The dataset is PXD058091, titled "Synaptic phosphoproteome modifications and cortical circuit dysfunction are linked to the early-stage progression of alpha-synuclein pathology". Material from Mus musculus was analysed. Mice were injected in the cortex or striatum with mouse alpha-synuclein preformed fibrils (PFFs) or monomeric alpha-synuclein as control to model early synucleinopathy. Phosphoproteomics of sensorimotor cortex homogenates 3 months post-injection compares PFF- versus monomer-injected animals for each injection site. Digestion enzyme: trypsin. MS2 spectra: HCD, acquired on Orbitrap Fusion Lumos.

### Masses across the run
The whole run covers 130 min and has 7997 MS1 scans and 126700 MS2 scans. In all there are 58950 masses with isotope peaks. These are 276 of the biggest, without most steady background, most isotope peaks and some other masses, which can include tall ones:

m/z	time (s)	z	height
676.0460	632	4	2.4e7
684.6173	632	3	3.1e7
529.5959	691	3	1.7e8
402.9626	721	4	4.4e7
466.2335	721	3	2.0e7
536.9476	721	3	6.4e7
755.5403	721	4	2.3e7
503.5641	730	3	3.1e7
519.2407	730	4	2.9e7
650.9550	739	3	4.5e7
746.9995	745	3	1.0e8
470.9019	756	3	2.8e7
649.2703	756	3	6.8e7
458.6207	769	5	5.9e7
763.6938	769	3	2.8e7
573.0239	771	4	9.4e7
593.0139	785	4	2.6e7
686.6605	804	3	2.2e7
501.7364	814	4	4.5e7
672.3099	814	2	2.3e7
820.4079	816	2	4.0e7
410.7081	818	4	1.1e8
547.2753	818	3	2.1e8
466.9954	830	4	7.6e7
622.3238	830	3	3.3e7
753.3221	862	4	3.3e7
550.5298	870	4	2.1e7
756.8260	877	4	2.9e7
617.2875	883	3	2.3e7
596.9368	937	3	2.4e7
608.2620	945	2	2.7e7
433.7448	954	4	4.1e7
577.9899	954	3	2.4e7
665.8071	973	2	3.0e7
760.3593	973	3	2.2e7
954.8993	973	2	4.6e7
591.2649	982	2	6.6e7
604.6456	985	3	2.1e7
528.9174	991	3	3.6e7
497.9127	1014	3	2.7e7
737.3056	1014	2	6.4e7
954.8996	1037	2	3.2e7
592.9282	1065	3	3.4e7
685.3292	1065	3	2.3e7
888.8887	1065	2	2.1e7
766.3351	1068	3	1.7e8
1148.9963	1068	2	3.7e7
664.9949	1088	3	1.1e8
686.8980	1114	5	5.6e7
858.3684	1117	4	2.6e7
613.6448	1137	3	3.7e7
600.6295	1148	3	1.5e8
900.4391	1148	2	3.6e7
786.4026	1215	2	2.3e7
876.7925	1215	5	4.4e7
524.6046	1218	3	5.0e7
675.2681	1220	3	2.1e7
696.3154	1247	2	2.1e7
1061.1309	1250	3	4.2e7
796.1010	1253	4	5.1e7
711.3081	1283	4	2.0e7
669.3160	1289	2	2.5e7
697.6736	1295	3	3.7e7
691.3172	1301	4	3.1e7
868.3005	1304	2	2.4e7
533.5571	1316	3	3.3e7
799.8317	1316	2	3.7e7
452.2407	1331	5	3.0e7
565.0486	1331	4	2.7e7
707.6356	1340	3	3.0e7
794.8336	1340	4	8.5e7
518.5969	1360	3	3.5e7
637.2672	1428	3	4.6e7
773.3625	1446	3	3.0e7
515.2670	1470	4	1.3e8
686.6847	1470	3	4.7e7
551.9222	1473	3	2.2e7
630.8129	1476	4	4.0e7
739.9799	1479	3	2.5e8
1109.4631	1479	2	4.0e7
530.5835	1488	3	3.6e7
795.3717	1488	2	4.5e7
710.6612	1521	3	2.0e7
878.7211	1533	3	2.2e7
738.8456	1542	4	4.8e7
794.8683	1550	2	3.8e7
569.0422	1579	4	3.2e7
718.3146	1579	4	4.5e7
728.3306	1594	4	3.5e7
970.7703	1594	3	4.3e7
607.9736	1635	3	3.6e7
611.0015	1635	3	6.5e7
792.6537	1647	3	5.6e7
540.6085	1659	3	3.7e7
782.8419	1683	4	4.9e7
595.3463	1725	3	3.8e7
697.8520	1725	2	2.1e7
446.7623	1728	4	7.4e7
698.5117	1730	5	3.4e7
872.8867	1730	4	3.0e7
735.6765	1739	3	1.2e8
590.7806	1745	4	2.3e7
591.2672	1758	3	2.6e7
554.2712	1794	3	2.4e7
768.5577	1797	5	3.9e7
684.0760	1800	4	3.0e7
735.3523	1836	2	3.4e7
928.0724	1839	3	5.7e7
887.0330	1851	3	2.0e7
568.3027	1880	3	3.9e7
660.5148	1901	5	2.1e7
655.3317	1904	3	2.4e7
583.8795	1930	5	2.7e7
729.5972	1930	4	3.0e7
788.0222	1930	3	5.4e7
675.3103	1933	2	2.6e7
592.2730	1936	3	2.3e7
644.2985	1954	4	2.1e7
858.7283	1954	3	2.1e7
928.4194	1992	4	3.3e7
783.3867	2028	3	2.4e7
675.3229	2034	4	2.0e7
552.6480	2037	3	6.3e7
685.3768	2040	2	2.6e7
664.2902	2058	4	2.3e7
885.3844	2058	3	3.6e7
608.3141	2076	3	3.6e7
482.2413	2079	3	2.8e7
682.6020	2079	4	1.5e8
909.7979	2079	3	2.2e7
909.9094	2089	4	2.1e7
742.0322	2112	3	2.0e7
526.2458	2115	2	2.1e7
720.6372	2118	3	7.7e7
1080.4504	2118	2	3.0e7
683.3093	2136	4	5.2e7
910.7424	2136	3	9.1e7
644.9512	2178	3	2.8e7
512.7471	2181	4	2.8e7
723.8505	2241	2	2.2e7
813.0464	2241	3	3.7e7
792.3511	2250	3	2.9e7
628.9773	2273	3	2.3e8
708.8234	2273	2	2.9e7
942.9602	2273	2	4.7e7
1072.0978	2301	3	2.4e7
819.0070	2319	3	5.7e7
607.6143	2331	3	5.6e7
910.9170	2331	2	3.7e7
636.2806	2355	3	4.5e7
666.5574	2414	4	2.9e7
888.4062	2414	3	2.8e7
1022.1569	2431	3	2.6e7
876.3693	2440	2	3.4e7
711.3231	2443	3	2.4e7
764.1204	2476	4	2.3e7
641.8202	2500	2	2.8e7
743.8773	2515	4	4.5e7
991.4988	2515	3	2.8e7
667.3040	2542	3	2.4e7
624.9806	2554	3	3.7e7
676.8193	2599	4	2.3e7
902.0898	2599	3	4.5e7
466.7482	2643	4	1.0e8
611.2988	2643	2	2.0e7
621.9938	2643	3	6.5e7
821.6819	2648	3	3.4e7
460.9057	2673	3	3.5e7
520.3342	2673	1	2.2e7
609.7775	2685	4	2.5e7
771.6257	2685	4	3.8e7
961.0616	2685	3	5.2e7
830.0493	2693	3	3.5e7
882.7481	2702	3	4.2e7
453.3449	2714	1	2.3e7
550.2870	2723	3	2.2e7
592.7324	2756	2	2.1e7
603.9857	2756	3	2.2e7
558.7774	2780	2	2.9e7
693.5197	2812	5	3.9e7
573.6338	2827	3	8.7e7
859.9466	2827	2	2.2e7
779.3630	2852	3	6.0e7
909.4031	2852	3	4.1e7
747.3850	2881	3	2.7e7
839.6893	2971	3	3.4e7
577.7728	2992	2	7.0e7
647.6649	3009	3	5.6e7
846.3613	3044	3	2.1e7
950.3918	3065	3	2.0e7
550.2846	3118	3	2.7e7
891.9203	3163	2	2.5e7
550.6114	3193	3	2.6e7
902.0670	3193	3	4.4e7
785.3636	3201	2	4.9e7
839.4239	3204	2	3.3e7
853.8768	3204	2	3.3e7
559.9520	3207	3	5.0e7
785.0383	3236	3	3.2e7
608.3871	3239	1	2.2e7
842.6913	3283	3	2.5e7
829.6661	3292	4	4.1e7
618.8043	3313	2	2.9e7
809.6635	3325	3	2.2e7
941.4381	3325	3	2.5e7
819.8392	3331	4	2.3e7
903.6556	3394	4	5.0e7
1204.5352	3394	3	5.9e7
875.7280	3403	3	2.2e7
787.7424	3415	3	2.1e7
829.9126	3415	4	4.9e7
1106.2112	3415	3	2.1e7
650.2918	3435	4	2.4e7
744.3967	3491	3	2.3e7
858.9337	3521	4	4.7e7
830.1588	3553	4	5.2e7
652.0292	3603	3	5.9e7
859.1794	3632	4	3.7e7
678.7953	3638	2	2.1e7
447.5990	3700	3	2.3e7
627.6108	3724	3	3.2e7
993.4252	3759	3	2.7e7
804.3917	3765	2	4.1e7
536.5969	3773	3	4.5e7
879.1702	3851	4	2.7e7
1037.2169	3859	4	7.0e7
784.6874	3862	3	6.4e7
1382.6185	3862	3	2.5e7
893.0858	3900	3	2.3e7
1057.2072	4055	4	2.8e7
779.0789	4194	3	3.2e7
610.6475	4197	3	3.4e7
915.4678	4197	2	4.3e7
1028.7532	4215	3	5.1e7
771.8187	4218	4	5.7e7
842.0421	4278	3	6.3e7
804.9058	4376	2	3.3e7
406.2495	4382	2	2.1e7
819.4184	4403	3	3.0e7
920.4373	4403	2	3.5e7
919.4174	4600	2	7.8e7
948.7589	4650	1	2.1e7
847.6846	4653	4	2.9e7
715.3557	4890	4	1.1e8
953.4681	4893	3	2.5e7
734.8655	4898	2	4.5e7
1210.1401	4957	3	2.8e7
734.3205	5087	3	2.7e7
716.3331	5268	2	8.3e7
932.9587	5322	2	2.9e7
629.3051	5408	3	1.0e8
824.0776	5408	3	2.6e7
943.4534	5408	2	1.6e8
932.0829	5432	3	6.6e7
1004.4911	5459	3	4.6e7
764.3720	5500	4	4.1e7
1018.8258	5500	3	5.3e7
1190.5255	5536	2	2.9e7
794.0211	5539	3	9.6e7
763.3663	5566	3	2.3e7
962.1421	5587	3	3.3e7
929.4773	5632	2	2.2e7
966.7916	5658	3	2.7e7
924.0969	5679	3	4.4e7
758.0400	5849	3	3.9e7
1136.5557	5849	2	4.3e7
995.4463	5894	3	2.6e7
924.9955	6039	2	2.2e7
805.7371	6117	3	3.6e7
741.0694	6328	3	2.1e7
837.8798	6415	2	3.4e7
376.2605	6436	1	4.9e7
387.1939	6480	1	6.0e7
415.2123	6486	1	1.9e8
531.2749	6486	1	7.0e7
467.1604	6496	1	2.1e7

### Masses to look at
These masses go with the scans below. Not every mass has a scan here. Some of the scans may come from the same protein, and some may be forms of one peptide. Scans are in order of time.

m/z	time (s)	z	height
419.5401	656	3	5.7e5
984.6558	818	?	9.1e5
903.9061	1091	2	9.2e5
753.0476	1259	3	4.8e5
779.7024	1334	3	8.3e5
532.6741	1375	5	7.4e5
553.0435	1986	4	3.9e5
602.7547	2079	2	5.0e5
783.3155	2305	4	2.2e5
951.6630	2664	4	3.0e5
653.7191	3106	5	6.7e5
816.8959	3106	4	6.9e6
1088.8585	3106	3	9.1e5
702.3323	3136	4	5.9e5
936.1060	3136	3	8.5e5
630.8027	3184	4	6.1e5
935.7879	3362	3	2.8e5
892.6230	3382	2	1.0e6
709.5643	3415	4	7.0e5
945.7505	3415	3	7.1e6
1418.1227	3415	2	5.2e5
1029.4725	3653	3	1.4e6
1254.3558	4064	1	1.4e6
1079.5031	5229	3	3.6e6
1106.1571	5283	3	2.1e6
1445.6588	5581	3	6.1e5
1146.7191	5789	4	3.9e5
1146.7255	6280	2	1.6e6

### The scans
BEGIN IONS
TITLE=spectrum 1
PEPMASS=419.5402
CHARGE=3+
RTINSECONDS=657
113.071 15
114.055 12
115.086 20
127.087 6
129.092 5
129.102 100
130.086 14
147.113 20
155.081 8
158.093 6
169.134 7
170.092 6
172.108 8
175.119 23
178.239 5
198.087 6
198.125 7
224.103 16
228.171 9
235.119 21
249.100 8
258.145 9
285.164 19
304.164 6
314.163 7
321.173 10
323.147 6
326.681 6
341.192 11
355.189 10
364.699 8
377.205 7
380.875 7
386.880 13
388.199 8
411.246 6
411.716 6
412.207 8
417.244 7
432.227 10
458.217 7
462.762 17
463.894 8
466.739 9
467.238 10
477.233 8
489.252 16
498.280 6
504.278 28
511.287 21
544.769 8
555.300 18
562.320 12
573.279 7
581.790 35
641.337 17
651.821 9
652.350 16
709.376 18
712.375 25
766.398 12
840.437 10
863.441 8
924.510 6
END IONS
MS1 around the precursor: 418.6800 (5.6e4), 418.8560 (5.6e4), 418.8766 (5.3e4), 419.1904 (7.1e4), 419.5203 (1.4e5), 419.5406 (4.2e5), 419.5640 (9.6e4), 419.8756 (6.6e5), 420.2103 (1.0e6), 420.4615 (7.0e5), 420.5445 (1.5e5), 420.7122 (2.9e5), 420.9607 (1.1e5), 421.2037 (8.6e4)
Assignments: 147.113 y1; 377.205 y3; 562.320 y5; 235.119 b2; 129.102 y1-H2O; 130.086 y1-NH3; 258.145 y2-H2O; 364.699 y7-H3PO4^2+; 924.510 y9-H3PO4; 462.762 y9-H3PO4^2+; 511.287 y10-H3PO4^2+; 314.163 b3-H2O; 386.880 prec-H3PO4^3+
Candidate: HPPVS(ph)PGKTEK (confidence 0.99)

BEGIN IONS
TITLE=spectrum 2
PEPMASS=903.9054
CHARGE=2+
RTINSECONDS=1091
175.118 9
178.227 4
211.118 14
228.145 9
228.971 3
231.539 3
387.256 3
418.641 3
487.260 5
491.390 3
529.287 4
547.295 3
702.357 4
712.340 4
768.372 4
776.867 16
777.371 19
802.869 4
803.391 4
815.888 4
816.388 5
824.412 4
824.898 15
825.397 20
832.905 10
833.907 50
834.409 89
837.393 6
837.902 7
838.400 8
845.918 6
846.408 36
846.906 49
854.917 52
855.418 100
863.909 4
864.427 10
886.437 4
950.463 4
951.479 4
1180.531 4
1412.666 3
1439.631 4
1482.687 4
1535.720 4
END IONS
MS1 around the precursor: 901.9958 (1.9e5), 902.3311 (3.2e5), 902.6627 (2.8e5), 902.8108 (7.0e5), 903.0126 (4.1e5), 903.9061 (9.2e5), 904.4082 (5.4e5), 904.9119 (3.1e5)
Assignments: 175.118 y1; 547.295 y4; 1412.666 y11; 228.145 b2; 529.287 y4-H2O; 211.118 b2-NH3; 702.357 b6-H3PO4; 854.917 prec-H3PO4^2+; 855.418 prec-H3PO4^2+ iso1
Candidate: ARS(ph)YIETETESRER (confidence 0.80); else ARSYIETETES(ph)RER (confidence 0.10); else ARSYIETET(ph)ESRER (confidence 0.05)

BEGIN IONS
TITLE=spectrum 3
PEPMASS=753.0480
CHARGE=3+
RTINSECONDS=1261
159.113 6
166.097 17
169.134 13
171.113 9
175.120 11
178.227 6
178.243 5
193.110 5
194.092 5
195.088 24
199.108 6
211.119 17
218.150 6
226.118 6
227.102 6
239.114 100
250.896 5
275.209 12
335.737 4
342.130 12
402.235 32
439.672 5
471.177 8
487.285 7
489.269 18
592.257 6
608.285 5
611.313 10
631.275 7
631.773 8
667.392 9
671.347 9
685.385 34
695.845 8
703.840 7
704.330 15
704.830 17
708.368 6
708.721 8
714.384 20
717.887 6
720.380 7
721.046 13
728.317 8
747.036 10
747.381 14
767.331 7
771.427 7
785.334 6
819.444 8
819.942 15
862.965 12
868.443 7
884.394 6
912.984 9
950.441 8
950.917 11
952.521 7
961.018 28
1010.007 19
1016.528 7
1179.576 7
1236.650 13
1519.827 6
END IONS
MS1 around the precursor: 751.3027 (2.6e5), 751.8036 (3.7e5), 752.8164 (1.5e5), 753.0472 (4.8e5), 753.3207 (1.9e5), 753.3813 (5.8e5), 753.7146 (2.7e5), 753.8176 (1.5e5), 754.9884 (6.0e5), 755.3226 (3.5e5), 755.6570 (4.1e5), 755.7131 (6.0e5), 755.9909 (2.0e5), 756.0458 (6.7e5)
Assignments: 218.150 y2; 402.235 y4; 489.269 y5; 685.385 y7; 868.443 y16^2+; 1010.007 y19^2+; 239.114 b2; 193.110 y4-NH3^2+; 819.444 y16-H3PO4^2+; 862.965 y17-H3PO4^2+; 961.018 y19-H3PO4^2+; 211.119 a2; 720.380 prec-H3PO4^3+; 747.036 prec-H2O^3+; 747.381 prec-NH3^3+; 171.113 internal TP-CO; 199.108 internal TP; 819.942 y16-H3PO4^2+ iso1
Candidate: HTPVSPSSKNEKLS(ph)PVSPSAK (confidence 0.80)

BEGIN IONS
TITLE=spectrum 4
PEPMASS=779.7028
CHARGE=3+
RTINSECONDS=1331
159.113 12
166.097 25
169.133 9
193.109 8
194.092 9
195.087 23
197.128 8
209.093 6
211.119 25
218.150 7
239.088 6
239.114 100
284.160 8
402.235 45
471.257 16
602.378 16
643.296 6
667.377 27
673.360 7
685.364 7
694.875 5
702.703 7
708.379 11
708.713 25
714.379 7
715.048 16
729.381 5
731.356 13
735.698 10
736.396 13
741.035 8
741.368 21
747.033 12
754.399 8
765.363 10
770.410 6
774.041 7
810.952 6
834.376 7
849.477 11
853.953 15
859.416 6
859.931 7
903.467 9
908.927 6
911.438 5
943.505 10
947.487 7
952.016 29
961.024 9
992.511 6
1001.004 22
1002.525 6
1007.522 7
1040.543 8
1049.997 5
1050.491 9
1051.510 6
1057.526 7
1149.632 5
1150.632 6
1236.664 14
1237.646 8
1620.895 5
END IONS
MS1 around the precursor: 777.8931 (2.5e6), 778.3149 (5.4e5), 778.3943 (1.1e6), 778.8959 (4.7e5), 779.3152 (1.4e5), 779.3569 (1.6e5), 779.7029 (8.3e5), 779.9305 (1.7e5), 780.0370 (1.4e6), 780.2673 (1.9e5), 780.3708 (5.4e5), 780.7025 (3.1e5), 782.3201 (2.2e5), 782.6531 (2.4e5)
Assignments: 218.150 y2; 402.235 y4; 765.363 y7; 1049.997 y19^2+; 239.114 b2; 193.109 y4-NH3^2+; 471.257 y5-H3PO4; 667.377 y7-H3PO4; 834.376 y8-H3PO4; 1001.004 y19-H3PO4^2+; 903.467 b9-H2O; 211.119 a2; 284.160 internal PVS; 1050.491 y19^2+ iso1
Candidate: HTPVSPSSKNEKLS(ph)PVS(ph)PSAK (confidence 0.70); else HTPVS(ph)PSSKNEKLSPVS(ph)PSAK (confidence 0.10); else HTPVSPSS(ph)KNEKLSPVS(ph)PSAK (confidence 0.05)

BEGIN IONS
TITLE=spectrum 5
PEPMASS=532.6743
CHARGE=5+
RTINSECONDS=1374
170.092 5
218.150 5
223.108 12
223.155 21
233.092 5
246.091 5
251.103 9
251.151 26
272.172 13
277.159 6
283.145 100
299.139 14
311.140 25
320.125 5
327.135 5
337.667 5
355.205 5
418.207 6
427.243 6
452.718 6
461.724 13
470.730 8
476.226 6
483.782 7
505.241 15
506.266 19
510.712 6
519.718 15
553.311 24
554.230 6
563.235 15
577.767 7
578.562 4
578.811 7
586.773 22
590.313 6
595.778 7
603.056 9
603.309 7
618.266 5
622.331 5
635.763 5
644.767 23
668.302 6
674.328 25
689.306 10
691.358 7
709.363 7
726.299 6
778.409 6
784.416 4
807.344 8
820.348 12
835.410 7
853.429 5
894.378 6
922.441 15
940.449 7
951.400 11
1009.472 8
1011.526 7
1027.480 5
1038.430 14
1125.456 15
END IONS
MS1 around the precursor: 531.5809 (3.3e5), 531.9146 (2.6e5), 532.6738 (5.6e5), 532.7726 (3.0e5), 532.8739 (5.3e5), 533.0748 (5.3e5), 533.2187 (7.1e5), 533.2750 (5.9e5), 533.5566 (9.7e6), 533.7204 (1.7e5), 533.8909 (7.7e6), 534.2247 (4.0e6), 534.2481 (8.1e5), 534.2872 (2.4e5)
Assignments: 1011.526 y10; 506.266 y10^2+; 590.313 y12^2+; 251.151 b2; 668.302 b12-NH3^2+; 223.155 a2
Candidate: HLPGS(ph)PSIRTPEKPAPGSATGKHEK (confidence 0.40); else HLPGSPSIRT(ph)PEKPAPGSATGKHEK (confidence 0.10); else HLPGSPS(ph)IRTPEKPAPGSATGKHEK (confidence 0.05)

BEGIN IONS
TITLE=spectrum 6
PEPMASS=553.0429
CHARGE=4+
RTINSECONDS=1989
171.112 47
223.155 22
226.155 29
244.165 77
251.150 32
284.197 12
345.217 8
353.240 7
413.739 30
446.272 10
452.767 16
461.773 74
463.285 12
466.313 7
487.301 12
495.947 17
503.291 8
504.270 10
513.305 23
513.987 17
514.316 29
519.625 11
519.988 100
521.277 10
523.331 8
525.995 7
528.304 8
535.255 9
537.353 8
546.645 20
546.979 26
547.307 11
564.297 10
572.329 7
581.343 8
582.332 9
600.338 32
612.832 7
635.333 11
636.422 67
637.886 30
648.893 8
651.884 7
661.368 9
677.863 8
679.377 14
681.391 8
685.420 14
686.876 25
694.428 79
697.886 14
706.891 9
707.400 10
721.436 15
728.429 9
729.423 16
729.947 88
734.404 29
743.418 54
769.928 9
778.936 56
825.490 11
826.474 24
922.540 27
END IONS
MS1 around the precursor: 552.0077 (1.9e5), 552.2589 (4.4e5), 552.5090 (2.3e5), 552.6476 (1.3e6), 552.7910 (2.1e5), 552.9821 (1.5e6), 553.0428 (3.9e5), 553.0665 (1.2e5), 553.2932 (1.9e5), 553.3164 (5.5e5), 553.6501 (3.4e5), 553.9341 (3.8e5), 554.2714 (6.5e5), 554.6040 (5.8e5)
Assignments: none made
Candidate: unknown

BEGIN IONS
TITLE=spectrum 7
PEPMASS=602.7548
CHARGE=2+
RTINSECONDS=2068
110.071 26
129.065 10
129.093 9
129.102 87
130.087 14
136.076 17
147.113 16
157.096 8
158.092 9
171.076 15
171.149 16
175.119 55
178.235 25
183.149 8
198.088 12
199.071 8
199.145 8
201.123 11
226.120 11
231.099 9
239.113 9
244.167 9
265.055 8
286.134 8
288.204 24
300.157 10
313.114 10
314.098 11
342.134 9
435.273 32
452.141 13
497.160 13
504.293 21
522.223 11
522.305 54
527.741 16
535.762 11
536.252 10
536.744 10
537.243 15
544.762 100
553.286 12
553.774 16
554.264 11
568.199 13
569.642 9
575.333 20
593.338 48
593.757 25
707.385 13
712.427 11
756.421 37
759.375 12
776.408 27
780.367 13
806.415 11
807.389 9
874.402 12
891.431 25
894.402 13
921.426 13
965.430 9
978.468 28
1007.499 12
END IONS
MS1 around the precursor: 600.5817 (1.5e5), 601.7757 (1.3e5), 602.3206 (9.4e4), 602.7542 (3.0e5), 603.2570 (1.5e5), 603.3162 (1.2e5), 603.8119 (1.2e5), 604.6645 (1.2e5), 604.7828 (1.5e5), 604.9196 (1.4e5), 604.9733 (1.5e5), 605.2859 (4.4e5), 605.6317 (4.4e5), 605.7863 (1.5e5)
Assignments: 175.119 y1; 288.204 y2; 435.273 y3; 522.305 y4; 593.338 y5; 707.385 y6; 158.092 y1-NH3; 504.293 y4-H2O; 575.333 y5-H2O; 776.408 y7-H3PO4; 891.431 y8-H3PO4; 978.468 y9-H3PO4; 198.088 b2-H2O; 199.071 b2-NH3; 313.114 b3-H2O; 314.098 b3-NH3
Candidate: QSDS(ph)NASFLR (confidence 0.99)

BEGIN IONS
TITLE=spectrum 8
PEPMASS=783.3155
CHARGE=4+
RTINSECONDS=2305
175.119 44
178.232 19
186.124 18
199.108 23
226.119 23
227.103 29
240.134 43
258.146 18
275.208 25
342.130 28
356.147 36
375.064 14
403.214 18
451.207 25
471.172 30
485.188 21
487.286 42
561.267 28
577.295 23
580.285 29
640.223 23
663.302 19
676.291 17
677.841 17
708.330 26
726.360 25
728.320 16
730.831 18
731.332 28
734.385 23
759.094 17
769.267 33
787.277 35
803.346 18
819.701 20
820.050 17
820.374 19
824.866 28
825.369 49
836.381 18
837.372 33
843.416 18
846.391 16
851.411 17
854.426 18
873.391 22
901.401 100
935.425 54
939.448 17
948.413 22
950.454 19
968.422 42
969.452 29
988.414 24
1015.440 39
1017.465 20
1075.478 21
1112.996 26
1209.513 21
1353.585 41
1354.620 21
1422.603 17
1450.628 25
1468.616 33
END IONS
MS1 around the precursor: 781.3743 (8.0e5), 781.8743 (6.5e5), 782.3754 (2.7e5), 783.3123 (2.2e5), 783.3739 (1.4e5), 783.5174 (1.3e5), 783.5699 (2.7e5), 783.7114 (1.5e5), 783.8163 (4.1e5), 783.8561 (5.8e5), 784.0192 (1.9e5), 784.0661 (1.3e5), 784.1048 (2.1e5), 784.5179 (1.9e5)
Assignments: 175.119 y1; 561.267 y4; 676.291 y5; 901.401 y7; 451.207 y7^2+; 1015.440 y8; 730.831 y12^2+; 824.866 y14^2+; 873.391 y22^3+; 787.277 b7-H3PO4; 356.147 internal EPE; 485.188 internal EPEE; 731.332 y12^2+ iso1; 825.369 y14^2+ iso1
Candidate: ESES(ph)DQEPEEEIGMTSEKNPQDEQER (confidence 0.45); else ES(ph)ESDQEPEEEIGMTSEKNPQDEQER (confidence 0.45)

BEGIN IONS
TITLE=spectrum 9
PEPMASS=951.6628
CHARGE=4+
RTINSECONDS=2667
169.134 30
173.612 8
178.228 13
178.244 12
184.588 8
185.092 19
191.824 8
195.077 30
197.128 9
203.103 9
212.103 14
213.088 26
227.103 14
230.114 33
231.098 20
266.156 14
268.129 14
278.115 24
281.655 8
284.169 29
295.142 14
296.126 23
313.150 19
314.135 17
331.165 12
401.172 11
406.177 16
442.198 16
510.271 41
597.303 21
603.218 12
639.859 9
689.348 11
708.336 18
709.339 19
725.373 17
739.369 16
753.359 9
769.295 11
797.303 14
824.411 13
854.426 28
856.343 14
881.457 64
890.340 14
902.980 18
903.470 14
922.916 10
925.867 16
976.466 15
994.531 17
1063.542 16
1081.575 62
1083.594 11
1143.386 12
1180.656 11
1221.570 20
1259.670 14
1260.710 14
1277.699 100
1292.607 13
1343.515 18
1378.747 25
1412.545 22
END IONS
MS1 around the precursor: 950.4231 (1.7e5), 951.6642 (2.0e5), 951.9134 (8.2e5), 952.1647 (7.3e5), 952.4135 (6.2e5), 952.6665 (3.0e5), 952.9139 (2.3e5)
Assignments: 284.169 y2; 510.271 y4; 597.303 y5; 725.373 y6; 881.457 y8; 994.531 y9; 1081.575 y10; 1180.656 y11; 1277.699 y12; 1378.747 y13; 231.098 b2; 708.336 y6-NH3; 1063.542 y10-H2O; 1259.670 y12-H2O; 213.088 b2-H2O; 314.135 b3-H2O; 442.198 b4-H2O; 203.103 a2; 169.134 internal PV-CO; 185.092 internal PS; 197.128 internal PV; 212.103 internal TQ-H2O; 227.103 internal PE; 230.114 internal TQ; 295.142 internal QSP-H2O; 313.150 internal QSP; 331.165 internal TTQ
Candidate: ETTQPETC(cam)DGHGC(cam)ETVS(ph)PSNSATPVSLGVQSPEHK (confidence 0.50); else ETTQPETC(cam)DGHGC(cam)ETVSPS(ph)NSATPVSLGVQSPEHK (confidence 0.10); else ETTQPETC(cam)DGHGC(cam)ET(ph)VSPSNSATPVSLGVQSPEHK (confidence 0.05); else ETT(ph)QPETC(cam)DGHGC(cam)ETVSPSNSATPVSLGVQSPEHK (confidence 0.05)

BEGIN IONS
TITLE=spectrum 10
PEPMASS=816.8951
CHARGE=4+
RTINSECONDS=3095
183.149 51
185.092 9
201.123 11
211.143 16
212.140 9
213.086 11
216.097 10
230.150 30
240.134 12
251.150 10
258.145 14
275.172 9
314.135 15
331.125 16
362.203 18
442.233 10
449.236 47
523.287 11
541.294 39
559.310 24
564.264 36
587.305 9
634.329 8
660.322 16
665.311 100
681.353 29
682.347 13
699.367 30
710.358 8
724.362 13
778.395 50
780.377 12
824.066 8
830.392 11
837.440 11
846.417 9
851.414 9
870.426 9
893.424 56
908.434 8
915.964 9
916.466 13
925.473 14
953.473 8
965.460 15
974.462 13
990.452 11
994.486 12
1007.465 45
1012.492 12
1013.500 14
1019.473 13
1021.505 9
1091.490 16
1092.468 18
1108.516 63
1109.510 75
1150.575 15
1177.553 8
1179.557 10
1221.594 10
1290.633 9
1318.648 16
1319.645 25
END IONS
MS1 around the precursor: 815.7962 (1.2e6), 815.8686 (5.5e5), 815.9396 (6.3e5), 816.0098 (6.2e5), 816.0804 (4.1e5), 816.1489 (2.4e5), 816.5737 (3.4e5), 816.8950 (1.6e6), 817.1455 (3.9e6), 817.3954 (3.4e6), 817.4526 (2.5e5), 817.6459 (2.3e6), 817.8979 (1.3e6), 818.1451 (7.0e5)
Assignments: 275.172 y2; 362.203 y3; 449.236 y4; 564.264 y5; 665.311 y6; 778.395 y7; 893.424 y8; 1007.465 y9; 1108.516 y10; 1221.594 y11; 1318.648 y12; 1021.505 y18^2+; 559.310 b5; 258.145 y2-NH3; 1091.490 y10-NH3; 213.086 b2-H2O; 314.135 b3-H2O; 442.233 b4-H2O; 541.294 b5-H2O; 699.367 b7-H3PO4; 1012.492 b10-H3PO4; 1092.468 b10-H2O; 183.149 internal LP-CO; 211.143 internal LP; 212.140 internal TK-H2O; 216.097 internal TN; 230.150 internal TK; 251.150 internal IH; 331.125 internal TND; 1013.500 b10-H3PO4 iso1; 1109.510 y10 iso1; 1319.645 y12 iso1
Candidate: ETTKVGT(ph)PTDIHSEKELPITNDITDSSQK (confidence 0.85); else ETTKVGTPT(ph)DIHSEKELPITNDITDSSQK (confidence 0.10)

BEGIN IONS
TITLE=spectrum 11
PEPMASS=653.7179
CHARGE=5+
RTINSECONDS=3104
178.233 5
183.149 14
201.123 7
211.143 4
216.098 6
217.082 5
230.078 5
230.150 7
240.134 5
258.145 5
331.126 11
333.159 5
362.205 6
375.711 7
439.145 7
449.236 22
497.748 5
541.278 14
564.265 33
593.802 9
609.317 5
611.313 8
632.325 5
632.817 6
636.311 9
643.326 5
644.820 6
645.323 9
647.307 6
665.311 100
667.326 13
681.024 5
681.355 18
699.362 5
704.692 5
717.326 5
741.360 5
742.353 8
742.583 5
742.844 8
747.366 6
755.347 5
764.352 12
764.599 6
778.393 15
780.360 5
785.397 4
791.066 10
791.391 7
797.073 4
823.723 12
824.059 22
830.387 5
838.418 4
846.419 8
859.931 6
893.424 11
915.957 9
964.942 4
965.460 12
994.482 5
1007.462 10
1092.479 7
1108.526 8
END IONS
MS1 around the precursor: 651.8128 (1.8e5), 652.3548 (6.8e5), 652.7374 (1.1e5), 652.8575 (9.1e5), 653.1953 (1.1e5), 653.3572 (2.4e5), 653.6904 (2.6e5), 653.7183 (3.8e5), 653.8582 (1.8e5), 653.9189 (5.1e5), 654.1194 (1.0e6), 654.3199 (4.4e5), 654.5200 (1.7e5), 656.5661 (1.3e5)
The same neutral mass as scan 10, at another charge and at about the same time. Recurring here: scan 10's y3, y4, y5, y6, y7, y8, y9 and y10.
Assignments: 362.205 y3; 449.236 y4; 564.265 y5; 665.311 y6; 333.159 y6^2+; 778.393 y7; 893.424 y8; 1007.462 y9; 1108.526 y10; 611.313 y11^2+; 791.066 y21^3+; 791.391 b21^3+; 258.145 y2-NH3; 647.307 y6-H2O; 699.362 b7-H3PO4; 1092.479 b10-H2O; 964.942 b17-H2O^2+; 965.460 b17-NH3^2+; 183.149 internal LP-CO; 211.143 internal LP; 216.098 internal TN; 217.082 internal TD; 230.078 internal ND; 230.150 internal TK; 331.126 internal TND
Candidate: ETTKVGT(ph)PTDIHSEKELPITNDITDSSQK (confidence 0.55); else ET(ph)TKVGTPTDIHSEKELPITNDITDSSQK (confidence 0.10); else ETT(ph)KVGTPTDIHSEKELPITNDITDSSQK (confidence 0.10); else ETTKVGTPTDIHS(ph)EKELPITNDITDSSQK (confidence 0.05)

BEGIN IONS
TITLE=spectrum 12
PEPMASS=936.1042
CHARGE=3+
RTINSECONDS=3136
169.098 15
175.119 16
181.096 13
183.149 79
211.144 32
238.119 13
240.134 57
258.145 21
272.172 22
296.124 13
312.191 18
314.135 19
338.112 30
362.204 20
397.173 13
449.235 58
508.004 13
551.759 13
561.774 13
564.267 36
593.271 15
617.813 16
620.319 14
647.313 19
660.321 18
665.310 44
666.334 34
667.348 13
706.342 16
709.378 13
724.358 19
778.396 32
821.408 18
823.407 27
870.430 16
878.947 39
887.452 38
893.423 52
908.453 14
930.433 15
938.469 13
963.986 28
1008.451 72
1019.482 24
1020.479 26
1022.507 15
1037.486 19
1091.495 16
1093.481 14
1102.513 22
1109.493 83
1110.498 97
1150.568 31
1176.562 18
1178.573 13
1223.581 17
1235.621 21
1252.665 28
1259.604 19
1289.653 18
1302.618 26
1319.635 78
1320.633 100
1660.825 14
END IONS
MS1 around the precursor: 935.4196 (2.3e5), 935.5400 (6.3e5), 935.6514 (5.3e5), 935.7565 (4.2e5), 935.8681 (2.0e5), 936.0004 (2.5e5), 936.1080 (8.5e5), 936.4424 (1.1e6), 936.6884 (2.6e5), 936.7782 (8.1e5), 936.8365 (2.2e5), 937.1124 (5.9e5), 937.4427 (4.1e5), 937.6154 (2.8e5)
Compared with scan 10, this peptide measures about 458.26 Da lighter. Shared peaks include scan 10's y3, y4, y5, y6, y7 and y8.
Assignments: 362.204 y3; 449.235 y4; 564.267 y5; 665.310 y6; 778.396 y7; 893.423 y8; 1008.451 y9; 258.145 b3; 821.408 b8; 908.453 b9; 1037.486 b10; 1091.495 y10-H3PO4; 240.134 b3-H2O; 1019.482 b10-H2O; 1022.507 b19-H3PO4^2+; 930.433 prec-NH3^3+; 296.124 internal PTD-H2O; 314.135 internal PTD; 1020.479 b10-H2O iso1
Candidate: VGTPTDIHSEKELPIT(ph)N(deam)DITDSSQK (confidence 0.90)

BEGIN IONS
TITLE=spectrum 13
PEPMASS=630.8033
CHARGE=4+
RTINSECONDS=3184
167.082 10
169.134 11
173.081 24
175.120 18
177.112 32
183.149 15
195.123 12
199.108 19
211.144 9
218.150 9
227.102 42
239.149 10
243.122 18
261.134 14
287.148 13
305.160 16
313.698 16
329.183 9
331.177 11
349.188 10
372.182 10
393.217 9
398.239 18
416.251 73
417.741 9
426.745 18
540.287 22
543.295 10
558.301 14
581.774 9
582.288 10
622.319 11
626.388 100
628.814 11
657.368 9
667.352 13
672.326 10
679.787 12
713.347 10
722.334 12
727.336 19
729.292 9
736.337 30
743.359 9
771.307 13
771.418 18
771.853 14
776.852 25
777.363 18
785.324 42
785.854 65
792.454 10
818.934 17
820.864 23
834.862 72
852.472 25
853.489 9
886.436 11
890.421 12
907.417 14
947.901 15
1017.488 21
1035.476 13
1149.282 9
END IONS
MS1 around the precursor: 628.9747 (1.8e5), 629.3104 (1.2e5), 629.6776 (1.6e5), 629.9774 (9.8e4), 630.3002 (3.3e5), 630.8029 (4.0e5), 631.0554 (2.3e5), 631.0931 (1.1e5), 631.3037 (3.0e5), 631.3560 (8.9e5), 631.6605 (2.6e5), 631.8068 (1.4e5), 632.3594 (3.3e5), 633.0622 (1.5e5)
Assignments: 218.150 y2; 416.251 y4; 626.388 y6; 313.698 y6^2+; 852.472 y8; 426.745 y8^2+; 818.934 y15^2+; 785.324 b14^2+; 834.862 b15^2+; 947.901 b17^2+; 398.239 y4-H2O; 417.741 y8-H2O^2+; 679.787 b13-H3PO4^2+; 736.337 b14-H3PO4^2+
Candidate: KGSSEES(ph)VDEDRGLVPEPLPTAK (confidence 0.30); else KGSS(ph)EESVDEDRGLVPEPLPTAK (confidence 0.30); else KGS(ph)SEESVDEDRGLVPEPLPTAK (confidence 0.25)

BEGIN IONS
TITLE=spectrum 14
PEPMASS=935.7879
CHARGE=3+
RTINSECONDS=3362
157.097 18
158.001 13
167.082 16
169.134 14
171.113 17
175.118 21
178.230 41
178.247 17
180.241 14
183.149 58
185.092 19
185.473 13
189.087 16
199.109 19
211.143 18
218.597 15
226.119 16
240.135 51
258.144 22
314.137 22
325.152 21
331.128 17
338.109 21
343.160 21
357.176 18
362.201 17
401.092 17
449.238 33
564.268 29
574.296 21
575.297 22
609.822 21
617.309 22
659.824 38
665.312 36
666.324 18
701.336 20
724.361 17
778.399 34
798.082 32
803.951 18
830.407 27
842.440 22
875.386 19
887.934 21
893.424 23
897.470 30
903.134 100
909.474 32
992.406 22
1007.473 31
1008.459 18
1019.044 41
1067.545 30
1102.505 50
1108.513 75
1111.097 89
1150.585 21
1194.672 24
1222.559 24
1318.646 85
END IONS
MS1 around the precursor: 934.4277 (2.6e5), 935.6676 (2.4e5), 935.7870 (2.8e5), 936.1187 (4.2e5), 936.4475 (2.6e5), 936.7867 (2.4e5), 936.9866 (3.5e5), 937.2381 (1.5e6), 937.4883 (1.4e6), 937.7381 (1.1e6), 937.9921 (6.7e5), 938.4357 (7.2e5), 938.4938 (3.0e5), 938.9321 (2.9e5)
Against scan 12, this peptide measures about 0.95 Da lighter. Recurring here: scan 12's y3, y4, y5, y6, y7 and y8.
Assignments: 362.201 y3; 449.238 y4; 564.268 y5; 665.312 y6; 778.399 y7; 893.424 y8; 1007.473 y9; 1108.513 y10; 1318.646 y12; 659.824 y12^2+; 909.474 y16^2+; 157.097 b2; 338.109 b3; 1222.559 b22^2+; 258.144 y2-NH3; 240.135 b3-H3PO4; 574.296 b11-H3PO4^2+; 903.134 prec-H3PO4^3+; 171.113 internal PT-CO; 183.149 internal LP-CO; 199.109 internal PT; 211.143 internal LP; 314.137 internal PTD; 331.128 internal TND; 343.160 internal NDI
Candidate: VGT(ph)PTDIHSEKELPITNDITDSSQK (confidence 0.80); else VGTPTDIHS(ph)EKELPITNDITDSSQK (confidence 0.05)

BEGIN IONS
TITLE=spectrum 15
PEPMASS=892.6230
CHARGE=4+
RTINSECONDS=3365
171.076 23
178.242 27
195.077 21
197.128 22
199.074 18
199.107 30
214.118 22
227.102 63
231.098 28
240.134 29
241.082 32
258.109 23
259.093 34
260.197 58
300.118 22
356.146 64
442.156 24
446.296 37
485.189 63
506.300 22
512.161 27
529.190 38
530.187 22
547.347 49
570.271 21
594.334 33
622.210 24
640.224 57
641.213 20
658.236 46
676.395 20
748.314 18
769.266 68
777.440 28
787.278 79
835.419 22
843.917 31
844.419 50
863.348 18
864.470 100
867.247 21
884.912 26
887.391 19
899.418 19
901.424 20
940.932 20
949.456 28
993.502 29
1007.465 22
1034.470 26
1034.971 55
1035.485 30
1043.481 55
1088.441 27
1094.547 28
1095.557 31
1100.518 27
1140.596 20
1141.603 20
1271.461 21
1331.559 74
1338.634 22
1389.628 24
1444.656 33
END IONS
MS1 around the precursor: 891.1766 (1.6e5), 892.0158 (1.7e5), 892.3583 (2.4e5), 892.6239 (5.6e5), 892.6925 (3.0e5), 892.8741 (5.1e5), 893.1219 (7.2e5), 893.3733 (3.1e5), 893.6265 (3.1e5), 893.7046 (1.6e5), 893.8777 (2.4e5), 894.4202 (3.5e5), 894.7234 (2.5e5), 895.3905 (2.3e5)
Assignments: 260.197 y2; 446.296 y4; 547.347 y5; 676.395 y6; 777.440 y7; 864.470 y8; 993.502 y9; 1094.547 y10; 1338.634 y12; 949.456 y17^2+; 1043.481 y19^2+; 940.932 y17-NH3^2+; 1034.470 y19-H2O^2+; 1034.971 y19-NH3^2+; 199.074 b2-H3PO4; 658.236 b6-H3PO4; 787.278 b7-H3PO4; 867.247 b7-H2O; 1271.461 b11-H3PO4; 356.146 internal EPE; 485.189 internal EPEE; 1095.557 y10 iso1
Candidate: ES(ph)ESDQEPEEEIGMTSEKNDETESTETSVLK (confidence 0.50); else ESES(ph)DQEPEEEIGMTSEKNDETESTETSVLK (confidence 0.50)

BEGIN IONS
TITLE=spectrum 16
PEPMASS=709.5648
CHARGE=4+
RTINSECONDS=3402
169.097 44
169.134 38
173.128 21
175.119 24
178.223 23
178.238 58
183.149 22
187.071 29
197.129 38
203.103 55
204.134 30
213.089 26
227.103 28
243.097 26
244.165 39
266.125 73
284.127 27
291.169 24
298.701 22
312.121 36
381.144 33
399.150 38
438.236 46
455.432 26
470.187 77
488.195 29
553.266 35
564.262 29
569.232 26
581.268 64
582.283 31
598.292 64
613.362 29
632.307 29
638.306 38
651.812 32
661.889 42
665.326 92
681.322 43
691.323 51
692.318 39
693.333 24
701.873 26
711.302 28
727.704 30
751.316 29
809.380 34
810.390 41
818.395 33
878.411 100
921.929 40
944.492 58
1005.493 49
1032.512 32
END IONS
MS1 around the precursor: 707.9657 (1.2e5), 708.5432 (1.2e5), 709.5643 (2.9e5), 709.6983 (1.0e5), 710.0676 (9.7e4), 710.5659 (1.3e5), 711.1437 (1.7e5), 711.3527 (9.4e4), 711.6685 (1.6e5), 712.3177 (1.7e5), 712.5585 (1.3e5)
Assignments: 204.134 y2; 291.169 y3; 438.236 y4; 553.266 y5; 681.322 y6; 809.380 y7; 1005.493 y9; 878.411 y15^2+; 921.929 y16^2+; 691.323 y12-H2O^2+; 213.089 b2-H3PO4; 711.302 b8-H3PO4; 751.316 internal PQMHQE
Candidate: T(ph)EGDSPAAALSPQMHQEPVQQDFSGK (confidence 0.50); else TEGDS(ph)PAAALSPQMHQEPVQQDFSGK (confidence 0.35)

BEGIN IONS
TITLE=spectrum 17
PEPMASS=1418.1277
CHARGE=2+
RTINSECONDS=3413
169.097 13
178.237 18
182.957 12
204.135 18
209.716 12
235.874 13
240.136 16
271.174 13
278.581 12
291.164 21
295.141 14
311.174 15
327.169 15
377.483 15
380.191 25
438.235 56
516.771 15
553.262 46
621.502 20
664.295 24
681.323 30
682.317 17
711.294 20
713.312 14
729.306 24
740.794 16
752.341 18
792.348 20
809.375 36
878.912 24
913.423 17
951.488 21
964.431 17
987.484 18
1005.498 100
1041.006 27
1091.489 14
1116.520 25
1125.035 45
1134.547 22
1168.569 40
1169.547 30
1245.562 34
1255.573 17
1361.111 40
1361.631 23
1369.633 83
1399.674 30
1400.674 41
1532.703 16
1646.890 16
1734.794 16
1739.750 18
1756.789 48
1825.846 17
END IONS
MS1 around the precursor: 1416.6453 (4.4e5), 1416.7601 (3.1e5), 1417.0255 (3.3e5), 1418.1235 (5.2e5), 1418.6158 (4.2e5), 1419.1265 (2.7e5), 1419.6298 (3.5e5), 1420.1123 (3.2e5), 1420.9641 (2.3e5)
Assignments: 204.135 y2; 291.164 y3; 438.235 y4; 553.262 y5; 681.323 y6; 809.375 y7; 1005.498 y9; 1134.547 y10; 1399.674 y12; 729.306 b8; 913.423 b10; 664.295 y6-NH3; 792.348 y7-NH3; 987.484 y9-H2O; 1116.520 y10-H2O; 1245.562 y11-NH3; 711.294 b8-H2O; 240.136 internal PAA; 311.174 internal PAAA; 327.169 internal SPAA; 1400.674 y12 iso1
Candidate: TEGDSPAAALS(ph)PQMHQEPVQQDFSGK (confidence 0.85)

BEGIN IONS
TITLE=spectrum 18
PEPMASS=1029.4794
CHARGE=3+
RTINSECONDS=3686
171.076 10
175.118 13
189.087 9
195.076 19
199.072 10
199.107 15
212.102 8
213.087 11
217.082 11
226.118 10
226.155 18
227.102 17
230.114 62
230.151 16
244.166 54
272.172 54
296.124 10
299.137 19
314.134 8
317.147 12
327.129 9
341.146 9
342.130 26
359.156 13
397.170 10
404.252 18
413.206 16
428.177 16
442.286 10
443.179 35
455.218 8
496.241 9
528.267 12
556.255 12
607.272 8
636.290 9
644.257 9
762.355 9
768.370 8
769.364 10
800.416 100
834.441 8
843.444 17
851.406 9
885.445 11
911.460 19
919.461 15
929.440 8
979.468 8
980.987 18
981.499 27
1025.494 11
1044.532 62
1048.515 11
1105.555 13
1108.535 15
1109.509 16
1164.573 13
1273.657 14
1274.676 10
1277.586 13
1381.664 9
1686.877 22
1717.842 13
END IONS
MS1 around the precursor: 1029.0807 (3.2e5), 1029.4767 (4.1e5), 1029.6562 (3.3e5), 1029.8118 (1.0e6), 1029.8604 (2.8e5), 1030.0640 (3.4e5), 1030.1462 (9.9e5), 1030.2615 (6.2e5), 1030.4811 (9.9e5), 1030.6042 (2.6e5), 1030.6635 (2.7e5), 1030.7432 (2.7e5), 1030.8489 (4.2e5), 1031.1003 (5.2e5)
Assignments: 404.252 y4; 800.416 y8; 1044.532 y10; 843.444 y16^2+; 1277.586 y23^2+; 230.114 b2; 317.147 b3; 834.441 y16-H2O^2+; 981.499 y18-H2O^2+; 1025.494 y19-NH3^2+; 212.102 b2-H2O; 213.087 b2-NH3; 299.137 b3-H2O; 428.177 b4-H2O; 644.257 b6-H2O; 296.124 internal PSE-H2O; 314.134 internal PSE; 341.146 internal ETQ-H2O; 359.156 internal ETQ; 397.170 internal PPSD; 413.206 internal PSEV
Candidate: TQSESETQESLT(ph)PSEVTKPFPPSDASVK (confidence 0.55); else TQSESETQES(ph)LTPSEVTKPFPPSDASVK (confidence 0.10); else TQSESETQESLTPS(ph)EVTKPFPPSDASVK (confidence 0.10); else TQSESETQESLTPSEVT(ph)KPFPPSDASVK (confidence 0.05)

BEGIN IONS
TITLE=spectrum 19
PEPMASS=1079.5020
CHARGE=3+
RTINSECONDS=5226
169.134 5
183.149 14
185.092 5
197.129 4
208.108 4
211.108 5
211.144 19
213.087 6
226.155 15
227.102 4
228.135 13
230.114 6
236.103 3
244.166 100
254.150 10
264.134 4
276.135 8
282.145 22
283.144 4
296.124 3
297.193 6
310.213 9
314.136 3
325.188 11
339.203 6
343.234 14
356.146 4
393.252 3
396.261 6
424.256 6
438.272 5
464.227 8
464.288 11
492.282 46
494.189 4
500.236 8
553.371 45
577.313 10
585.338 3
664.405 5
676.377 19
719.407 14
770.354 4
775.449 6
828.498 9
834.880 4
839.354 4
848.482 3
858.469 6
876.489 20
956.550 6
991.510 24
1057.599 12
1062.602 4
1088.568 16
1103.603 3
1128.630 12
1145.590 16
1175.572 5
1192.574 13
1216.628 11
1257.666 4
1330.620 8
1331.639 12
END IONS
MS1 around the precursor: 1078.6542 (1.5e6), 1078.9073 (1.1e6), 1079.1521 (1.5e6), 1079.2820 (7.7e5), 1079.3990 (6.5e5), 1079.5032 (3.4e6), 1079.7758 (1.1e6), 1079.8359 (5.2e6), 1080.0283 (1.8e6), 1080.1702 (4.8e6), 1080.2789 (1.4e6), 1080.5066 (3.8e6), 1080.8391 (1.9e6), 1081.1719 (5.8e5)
Assignments: 244.166 y2; 343.234 y3; 553.371 y5; 828.498 y7; 956.550 y8; 1057.599 y9; 1128.630 y10; 1257.666 y11; 228.135 b2; 325.188 b3; 719.407 b7; 1103.603 b11; 226.155 y2-H2O; 664.405 y6-NH3; 211.108 b2-NH3; 297.193 a3; 264.134 internal PPS-H2O; 282.145 internal PPS; 310.213 internal PIV; 339.203 internal QPI; 356.146 internal PEE; 438.272 internal QPIV; 492.282 internal PPSPL; 500.236 internal PSSID
Candidate: VQPPSPLPSSIDSNS(ph)S(ph)PEEATQFQPIVPK (confidence 0.35); else VQPPSPLPSSIDS(ph)NSS(ph)PEEATQFQPIVPK (confidence 0.25); else VQPPSPLPS(ph)SIDSNSS(ph)PEEATQFQPIVPK (confidence 0.05); else VQPPSPLPSSIDS(ph)NS(ph)SPEEATQFQPIVPK (confidence 0.05)

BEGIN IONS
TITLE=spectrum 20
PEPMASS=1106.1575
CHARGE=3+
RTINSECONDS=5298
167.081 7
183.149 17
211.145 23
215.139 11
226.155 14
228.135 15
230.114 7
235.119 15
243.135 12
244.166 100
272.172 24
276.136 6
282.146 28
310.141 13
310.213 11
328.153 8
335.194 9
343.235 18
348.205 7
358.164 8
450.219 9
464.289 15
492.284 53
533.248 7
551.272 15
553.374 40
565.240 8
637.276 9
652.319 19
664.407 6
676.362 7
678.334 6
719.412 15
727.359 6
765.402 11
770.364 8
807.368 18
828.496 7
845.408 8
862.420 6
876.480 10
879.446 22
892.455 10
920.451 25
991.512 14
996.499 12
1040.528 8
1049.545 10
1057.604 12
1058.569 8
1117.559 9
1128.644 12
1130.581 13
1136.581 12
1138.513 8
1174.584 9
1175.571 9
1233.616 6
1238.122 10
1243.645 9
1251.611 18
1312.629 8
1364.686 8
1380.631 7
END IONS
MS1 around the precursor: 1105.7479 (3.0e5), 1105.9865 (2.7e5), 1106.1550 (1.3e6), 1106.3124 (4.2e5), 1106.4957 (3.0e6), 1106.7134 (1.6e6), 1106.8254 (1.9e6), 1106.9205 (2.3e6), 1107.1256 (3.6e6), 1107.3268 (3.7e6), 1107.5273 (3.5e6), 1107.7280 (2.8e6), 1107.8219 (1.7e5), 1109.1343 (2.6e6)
Assignments: 244.166 y2; 343.235 y3; 553.374 y5; 828.496 y7; 1057.604 y9; 1128.644 y10; 228.135 b2; 719.412 b7; 226.155 y2-H2O; 664.407 y6-NH3; 282.146 internal PPS; 310.213 internal PIV; 492.284 internal PPSPL
Candidate: VQPPSPLPS(ph)SIDSNS(ph)S(ph)PEEATQFQPIVPK (confidence 0.15); else VQPPSPLPSS(ph)IDSNS(ph)S(ph)PEEATQFQPIVPK (confidence 0.10); else VQPPSPLPSSIDS(ph)NS(ph)S(ph)PEEATQFQPIVPK (confidence 0.10); else VQPPSPLPS(ph)SIDS(ph)NSS(ph)PEEATQFQPIVPK (confidence 0.10)

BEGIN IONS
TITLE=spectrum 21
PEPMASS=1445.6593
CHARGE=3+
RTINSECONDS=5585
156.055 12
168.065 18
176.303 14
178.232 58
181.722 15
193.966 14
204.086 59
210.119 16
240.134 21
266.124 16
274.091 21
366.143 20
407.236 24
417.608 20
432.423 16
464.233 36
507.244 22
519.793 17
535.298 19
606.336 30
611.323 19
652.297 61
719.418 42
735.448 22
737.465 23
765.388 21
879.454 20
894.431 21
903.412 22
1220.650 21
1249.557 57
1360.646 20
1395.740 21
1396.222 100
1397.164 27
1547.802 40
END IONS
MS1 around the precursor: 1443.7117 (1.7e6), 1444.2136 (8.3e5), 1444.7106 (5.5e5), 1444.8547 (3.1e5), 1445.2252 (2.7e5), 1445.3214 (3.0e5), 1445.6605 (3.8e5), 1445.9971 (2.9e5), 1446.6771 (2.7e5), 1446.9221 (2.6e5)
Assignments: 464.233 y4; 652.297 y6; 765.388 y7; 894.431 y8; 1249.557 y11; 407.236 b4; 535.298 b5; 606.336 b6; 719.418 b7; 879.454 b8
Candidate: GLVHQAIC(cam)NLNIT(ph)LPIYAKESES(ph)DQEPEEEIGMTSEK with an M+2 precursor (confidence 0.30); else GLVHQAIC(cam)NLNIT(ph)LPIYAKES(ph)ESDQEPEEEIGMTSEK with an M+2 precursor (confidence 0.30); else GLVHQAIC(cam)NLNITLPIYAKES(ph)ES(ph)DQEPEEEIGMTSEK with an M+2 precursor (confidence 0.10); else GLVHQAIC(cam)NLNIT(ph)LPIY(ph)AKESESDQEPEEEIGMTSEK with an M+2 precursor (confidence 0.10)

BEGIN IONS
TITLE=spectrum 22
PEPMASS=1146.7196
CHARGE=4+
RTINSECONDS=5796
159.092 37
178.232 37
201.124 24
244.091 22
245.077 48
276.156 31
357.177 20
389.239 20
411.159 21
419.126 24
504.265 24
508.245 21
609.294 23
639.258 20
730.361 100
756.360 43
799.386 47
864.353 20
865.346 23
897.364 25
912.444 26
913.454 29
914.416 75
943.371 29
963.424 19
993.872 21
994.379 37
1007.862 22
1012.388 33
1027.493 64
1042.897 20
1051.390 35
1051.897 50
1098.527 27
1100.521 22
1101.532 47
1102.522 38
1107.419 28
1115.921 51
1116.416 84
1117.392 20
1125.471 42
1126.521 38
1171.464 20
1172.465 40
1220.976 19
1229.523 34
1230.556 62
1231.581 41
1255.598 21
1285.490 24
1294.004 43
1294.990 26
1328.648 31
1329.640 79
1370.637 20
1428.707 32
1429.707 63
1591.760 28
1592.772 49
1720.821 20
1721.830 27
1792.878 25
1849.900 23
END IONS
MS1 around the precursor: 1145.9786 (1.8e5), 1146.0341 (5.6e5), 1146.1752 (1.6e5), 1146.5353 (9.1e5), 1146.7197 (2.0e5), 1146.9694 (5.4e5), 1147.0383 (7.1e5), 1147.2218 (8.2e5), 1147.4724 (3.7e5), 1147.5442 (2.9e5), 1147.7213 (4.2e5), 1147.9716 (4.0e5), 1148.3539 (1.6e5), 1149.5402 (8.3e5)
Assignments: 276.156 y2; 389.239 y3; 504.265 y4; 730.361 y6; 897.364 y7; 1012.388 y8; 1125.471 y9; 1171.464 b10; 993.872 b16^2+; 1051.390 b17^2+; 1115.921 b18^2+; 1172.465 b19^2+; 1294.004 b21^2+; 1229.523 b31^3+; 357.177 y6-NH3^2+; 799.386 y7-H3PO4; 914.416 y8-H3PO4; 994.379 y8-H2O; 1027.493 y9-H3PO4; 1255.598 y11-H3PO4; 1370.637 y12-H3PO4; 1220.976 b20-NH3^2+; 1285.490 b21-NH3^2+; 244.091 internal NE; 245.077 internal EN(deam); 159.092 imm W; 1051.897 b17^2+ iso1; 1116.416 b18^2+ iso1
Candidate: SEN(deam)GDSWKEHFC(cam)DYTEDELNEILNGMDEVLDS(ph)PEDLEK with an M+1 precursor (confidence 0.90)

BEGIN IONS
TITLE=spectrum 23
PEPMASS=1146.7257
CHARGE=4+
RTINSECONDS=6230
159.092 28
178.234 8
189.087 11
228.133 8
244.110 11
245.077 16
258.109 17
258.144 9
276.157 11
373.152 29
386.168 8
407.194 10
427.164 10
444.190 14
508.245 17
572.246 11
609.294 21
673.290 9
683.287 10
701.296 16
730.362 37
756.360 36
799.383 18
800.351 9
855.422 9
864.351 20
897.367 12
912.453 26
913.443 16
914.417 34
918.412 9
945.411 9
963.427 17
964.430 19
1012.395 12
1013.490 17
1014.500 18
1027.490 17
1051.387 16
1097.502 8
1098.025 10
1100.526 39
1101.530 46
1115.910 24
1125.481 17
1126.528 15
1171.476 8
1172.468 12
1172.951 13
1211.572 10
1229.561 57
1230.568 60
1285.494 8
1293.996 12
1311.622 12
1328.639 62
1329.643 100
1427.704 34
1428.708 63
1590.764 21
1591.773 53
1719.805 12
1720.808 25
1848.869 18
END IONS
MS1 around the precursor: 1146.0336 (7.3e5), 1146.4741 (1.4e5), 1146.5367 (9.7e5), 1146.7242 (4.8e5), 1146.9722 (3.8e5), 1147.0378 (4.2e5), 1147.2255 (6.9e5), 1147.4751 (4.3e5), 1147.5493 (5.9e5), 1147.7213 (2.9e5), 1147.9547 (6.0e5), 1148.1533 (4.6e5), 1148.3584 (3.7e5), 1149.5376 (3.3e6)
Assignments: 276.157 y2; 730.362 y6; 897.367 y7; 1012.395 y8; 1125.481 y9; 1171.476 b10; 1051.387 b17^2+; 1115.910 b18^2+; 1172.468 b19^2+; 1293.996 b21^2+; 258.144 y2-H2O; 799.383 y7-H3PO4; 914.417 y8-H3PO4; 1027.490 y9-H3PO4; 1014.500 y18-H3PO4^2+; 444.190 b8-H2O^2+; 1285.494 b21-NH3^2+; 189.087 a2; 159.092 imm W
Candidate: SEN(deam)GDSWKEHFC(cam)DYTEDELNEILNGMDEVLDS(ph)PEDLEK with an M+1 precursor (confidence 0.90)

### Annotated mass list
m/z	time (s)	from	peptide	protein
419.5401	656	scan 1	HPPVS(ph)PGKTEK	Ank2
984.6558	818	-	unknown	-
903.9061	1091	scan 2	ARS(ph)YIETETESRER (site uncertain)	Ank2
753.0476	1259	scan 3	HTPVSPSSKNEKLS(ph)PVSPSAK (uncertain)	Ank2, if the peptide is right
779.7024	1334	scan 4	HTPVSPSSKNEKLS(ph)PVS(ph)PSAK (site uncertain)	Ank2
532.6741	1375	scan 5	HLPGS(ph)PSIRTPEKPAPGSATGKHEK (only a guess)	Ank2, if the peptide is right
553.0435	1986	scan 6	unknown	-
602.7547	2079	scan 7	QSDS(ph)NASFLR	a variant or close relative of Ank2
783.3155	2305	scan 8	ESES(ph)DQEPEEEIGMTSEKNPQDEQER (site uncertain)	a variant or close relative of Ank2
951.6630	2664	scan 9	ETTQPETC(cam)DGHGC(cam)ETVS(ph)PSNSATPVSLGVQSPEHK (uncertain)	Ank2, if the peptide is right
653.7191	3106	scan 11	ETTKVGT(ph)PTDIHSEKELPITNDITDSSQK (site uncertain)	Ank2
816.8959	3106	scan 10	ETTKVGT(ph)PTDIHSEKELPITNDITDSSQK (site uncertain)	Ank2
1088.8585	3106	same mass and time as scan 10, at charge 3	ETTKVGT(ph)PTDIHSEKELPITNDITDSSQK (site uncertain)	Ank2
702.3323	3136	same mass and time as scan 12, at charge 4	VGTPTDIHSEKELPIT(ph)N(deam)DITDSSQK	Ank2
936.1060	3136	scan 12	VGTPTDIHSEKELPIT(ph)N(deam)DITDSSQK	Ank2
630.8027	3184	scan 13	KGSSEES(ph)VDEDRGLVPEPLPTAK (site uncertain)	Ank2
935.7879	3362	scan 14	VGT(ph)PTDIHSEKELPITNDITDSSQK (site uncertain)	Ank2
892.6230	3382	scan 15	ES(ph)ESDQEPEEEIGMTSEKNDETESTETSVLK (site uncertain)	Ank2
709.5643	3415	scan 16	T(ph)EGDSPAAALSPQMHQEPVQQDFSGK (site uncertain)	Ank2
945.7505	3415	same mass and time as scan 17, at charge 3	TEGDSPAAALS(ph)PQMHQEPVQQDFSGK	Ank2
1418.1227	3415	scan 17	TEGDSPAAALS(ph)PQMHQEPVQQDFSGK	Ank2
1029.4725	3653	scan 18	TQSESETQESLT(ph)PSEVTKPFPPSDASVK (uncertain)	Ank2, if the peptide is right
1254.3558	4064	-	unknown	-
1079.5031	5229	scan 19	VQPPSPLPSSIDSNS(ph)S(ph)PEEATQFQPIVPK (only a guess)	Ank2, if the peptide is right
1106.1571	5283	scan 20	VQPPSPLPS(ph)SIDSNS(ph)S(ph)PEEATQFQPIVPK (only a guess)	Ank2, if the peptide is right
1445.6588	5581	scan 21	GLVHQAIC(cam)NLNIT(ph)LPIYAKESES(ph)DQEPEEEIGMTSEK with an M+2 precursor (only a guess)	Ank2, if the peptide is right
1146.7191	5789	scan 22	SEN(deam)GDSWKEHFC(cam)DYTEDELNEILNGMDEVLDS(ph)PEDLEK with an M+1 precursor	Ank2
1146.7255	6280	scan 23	SEN(deam)GDSWKEHFC(cam)DYTEDELNEILNGMDEVLDS(ph)PEDLEK with an M+1 precursor	Ank2

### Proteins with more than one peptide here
- Scans 1, 2, 4, 7, 8, 10, 11, 12, 13, 14, 15, 16, 17, 22 and 23: 11 peptides of Ankyrin-2 (Ank2, Q8C8R3) or of its close relatives. Scans 3, 5, 9, 18, 19, 20 and 21 may belong here too.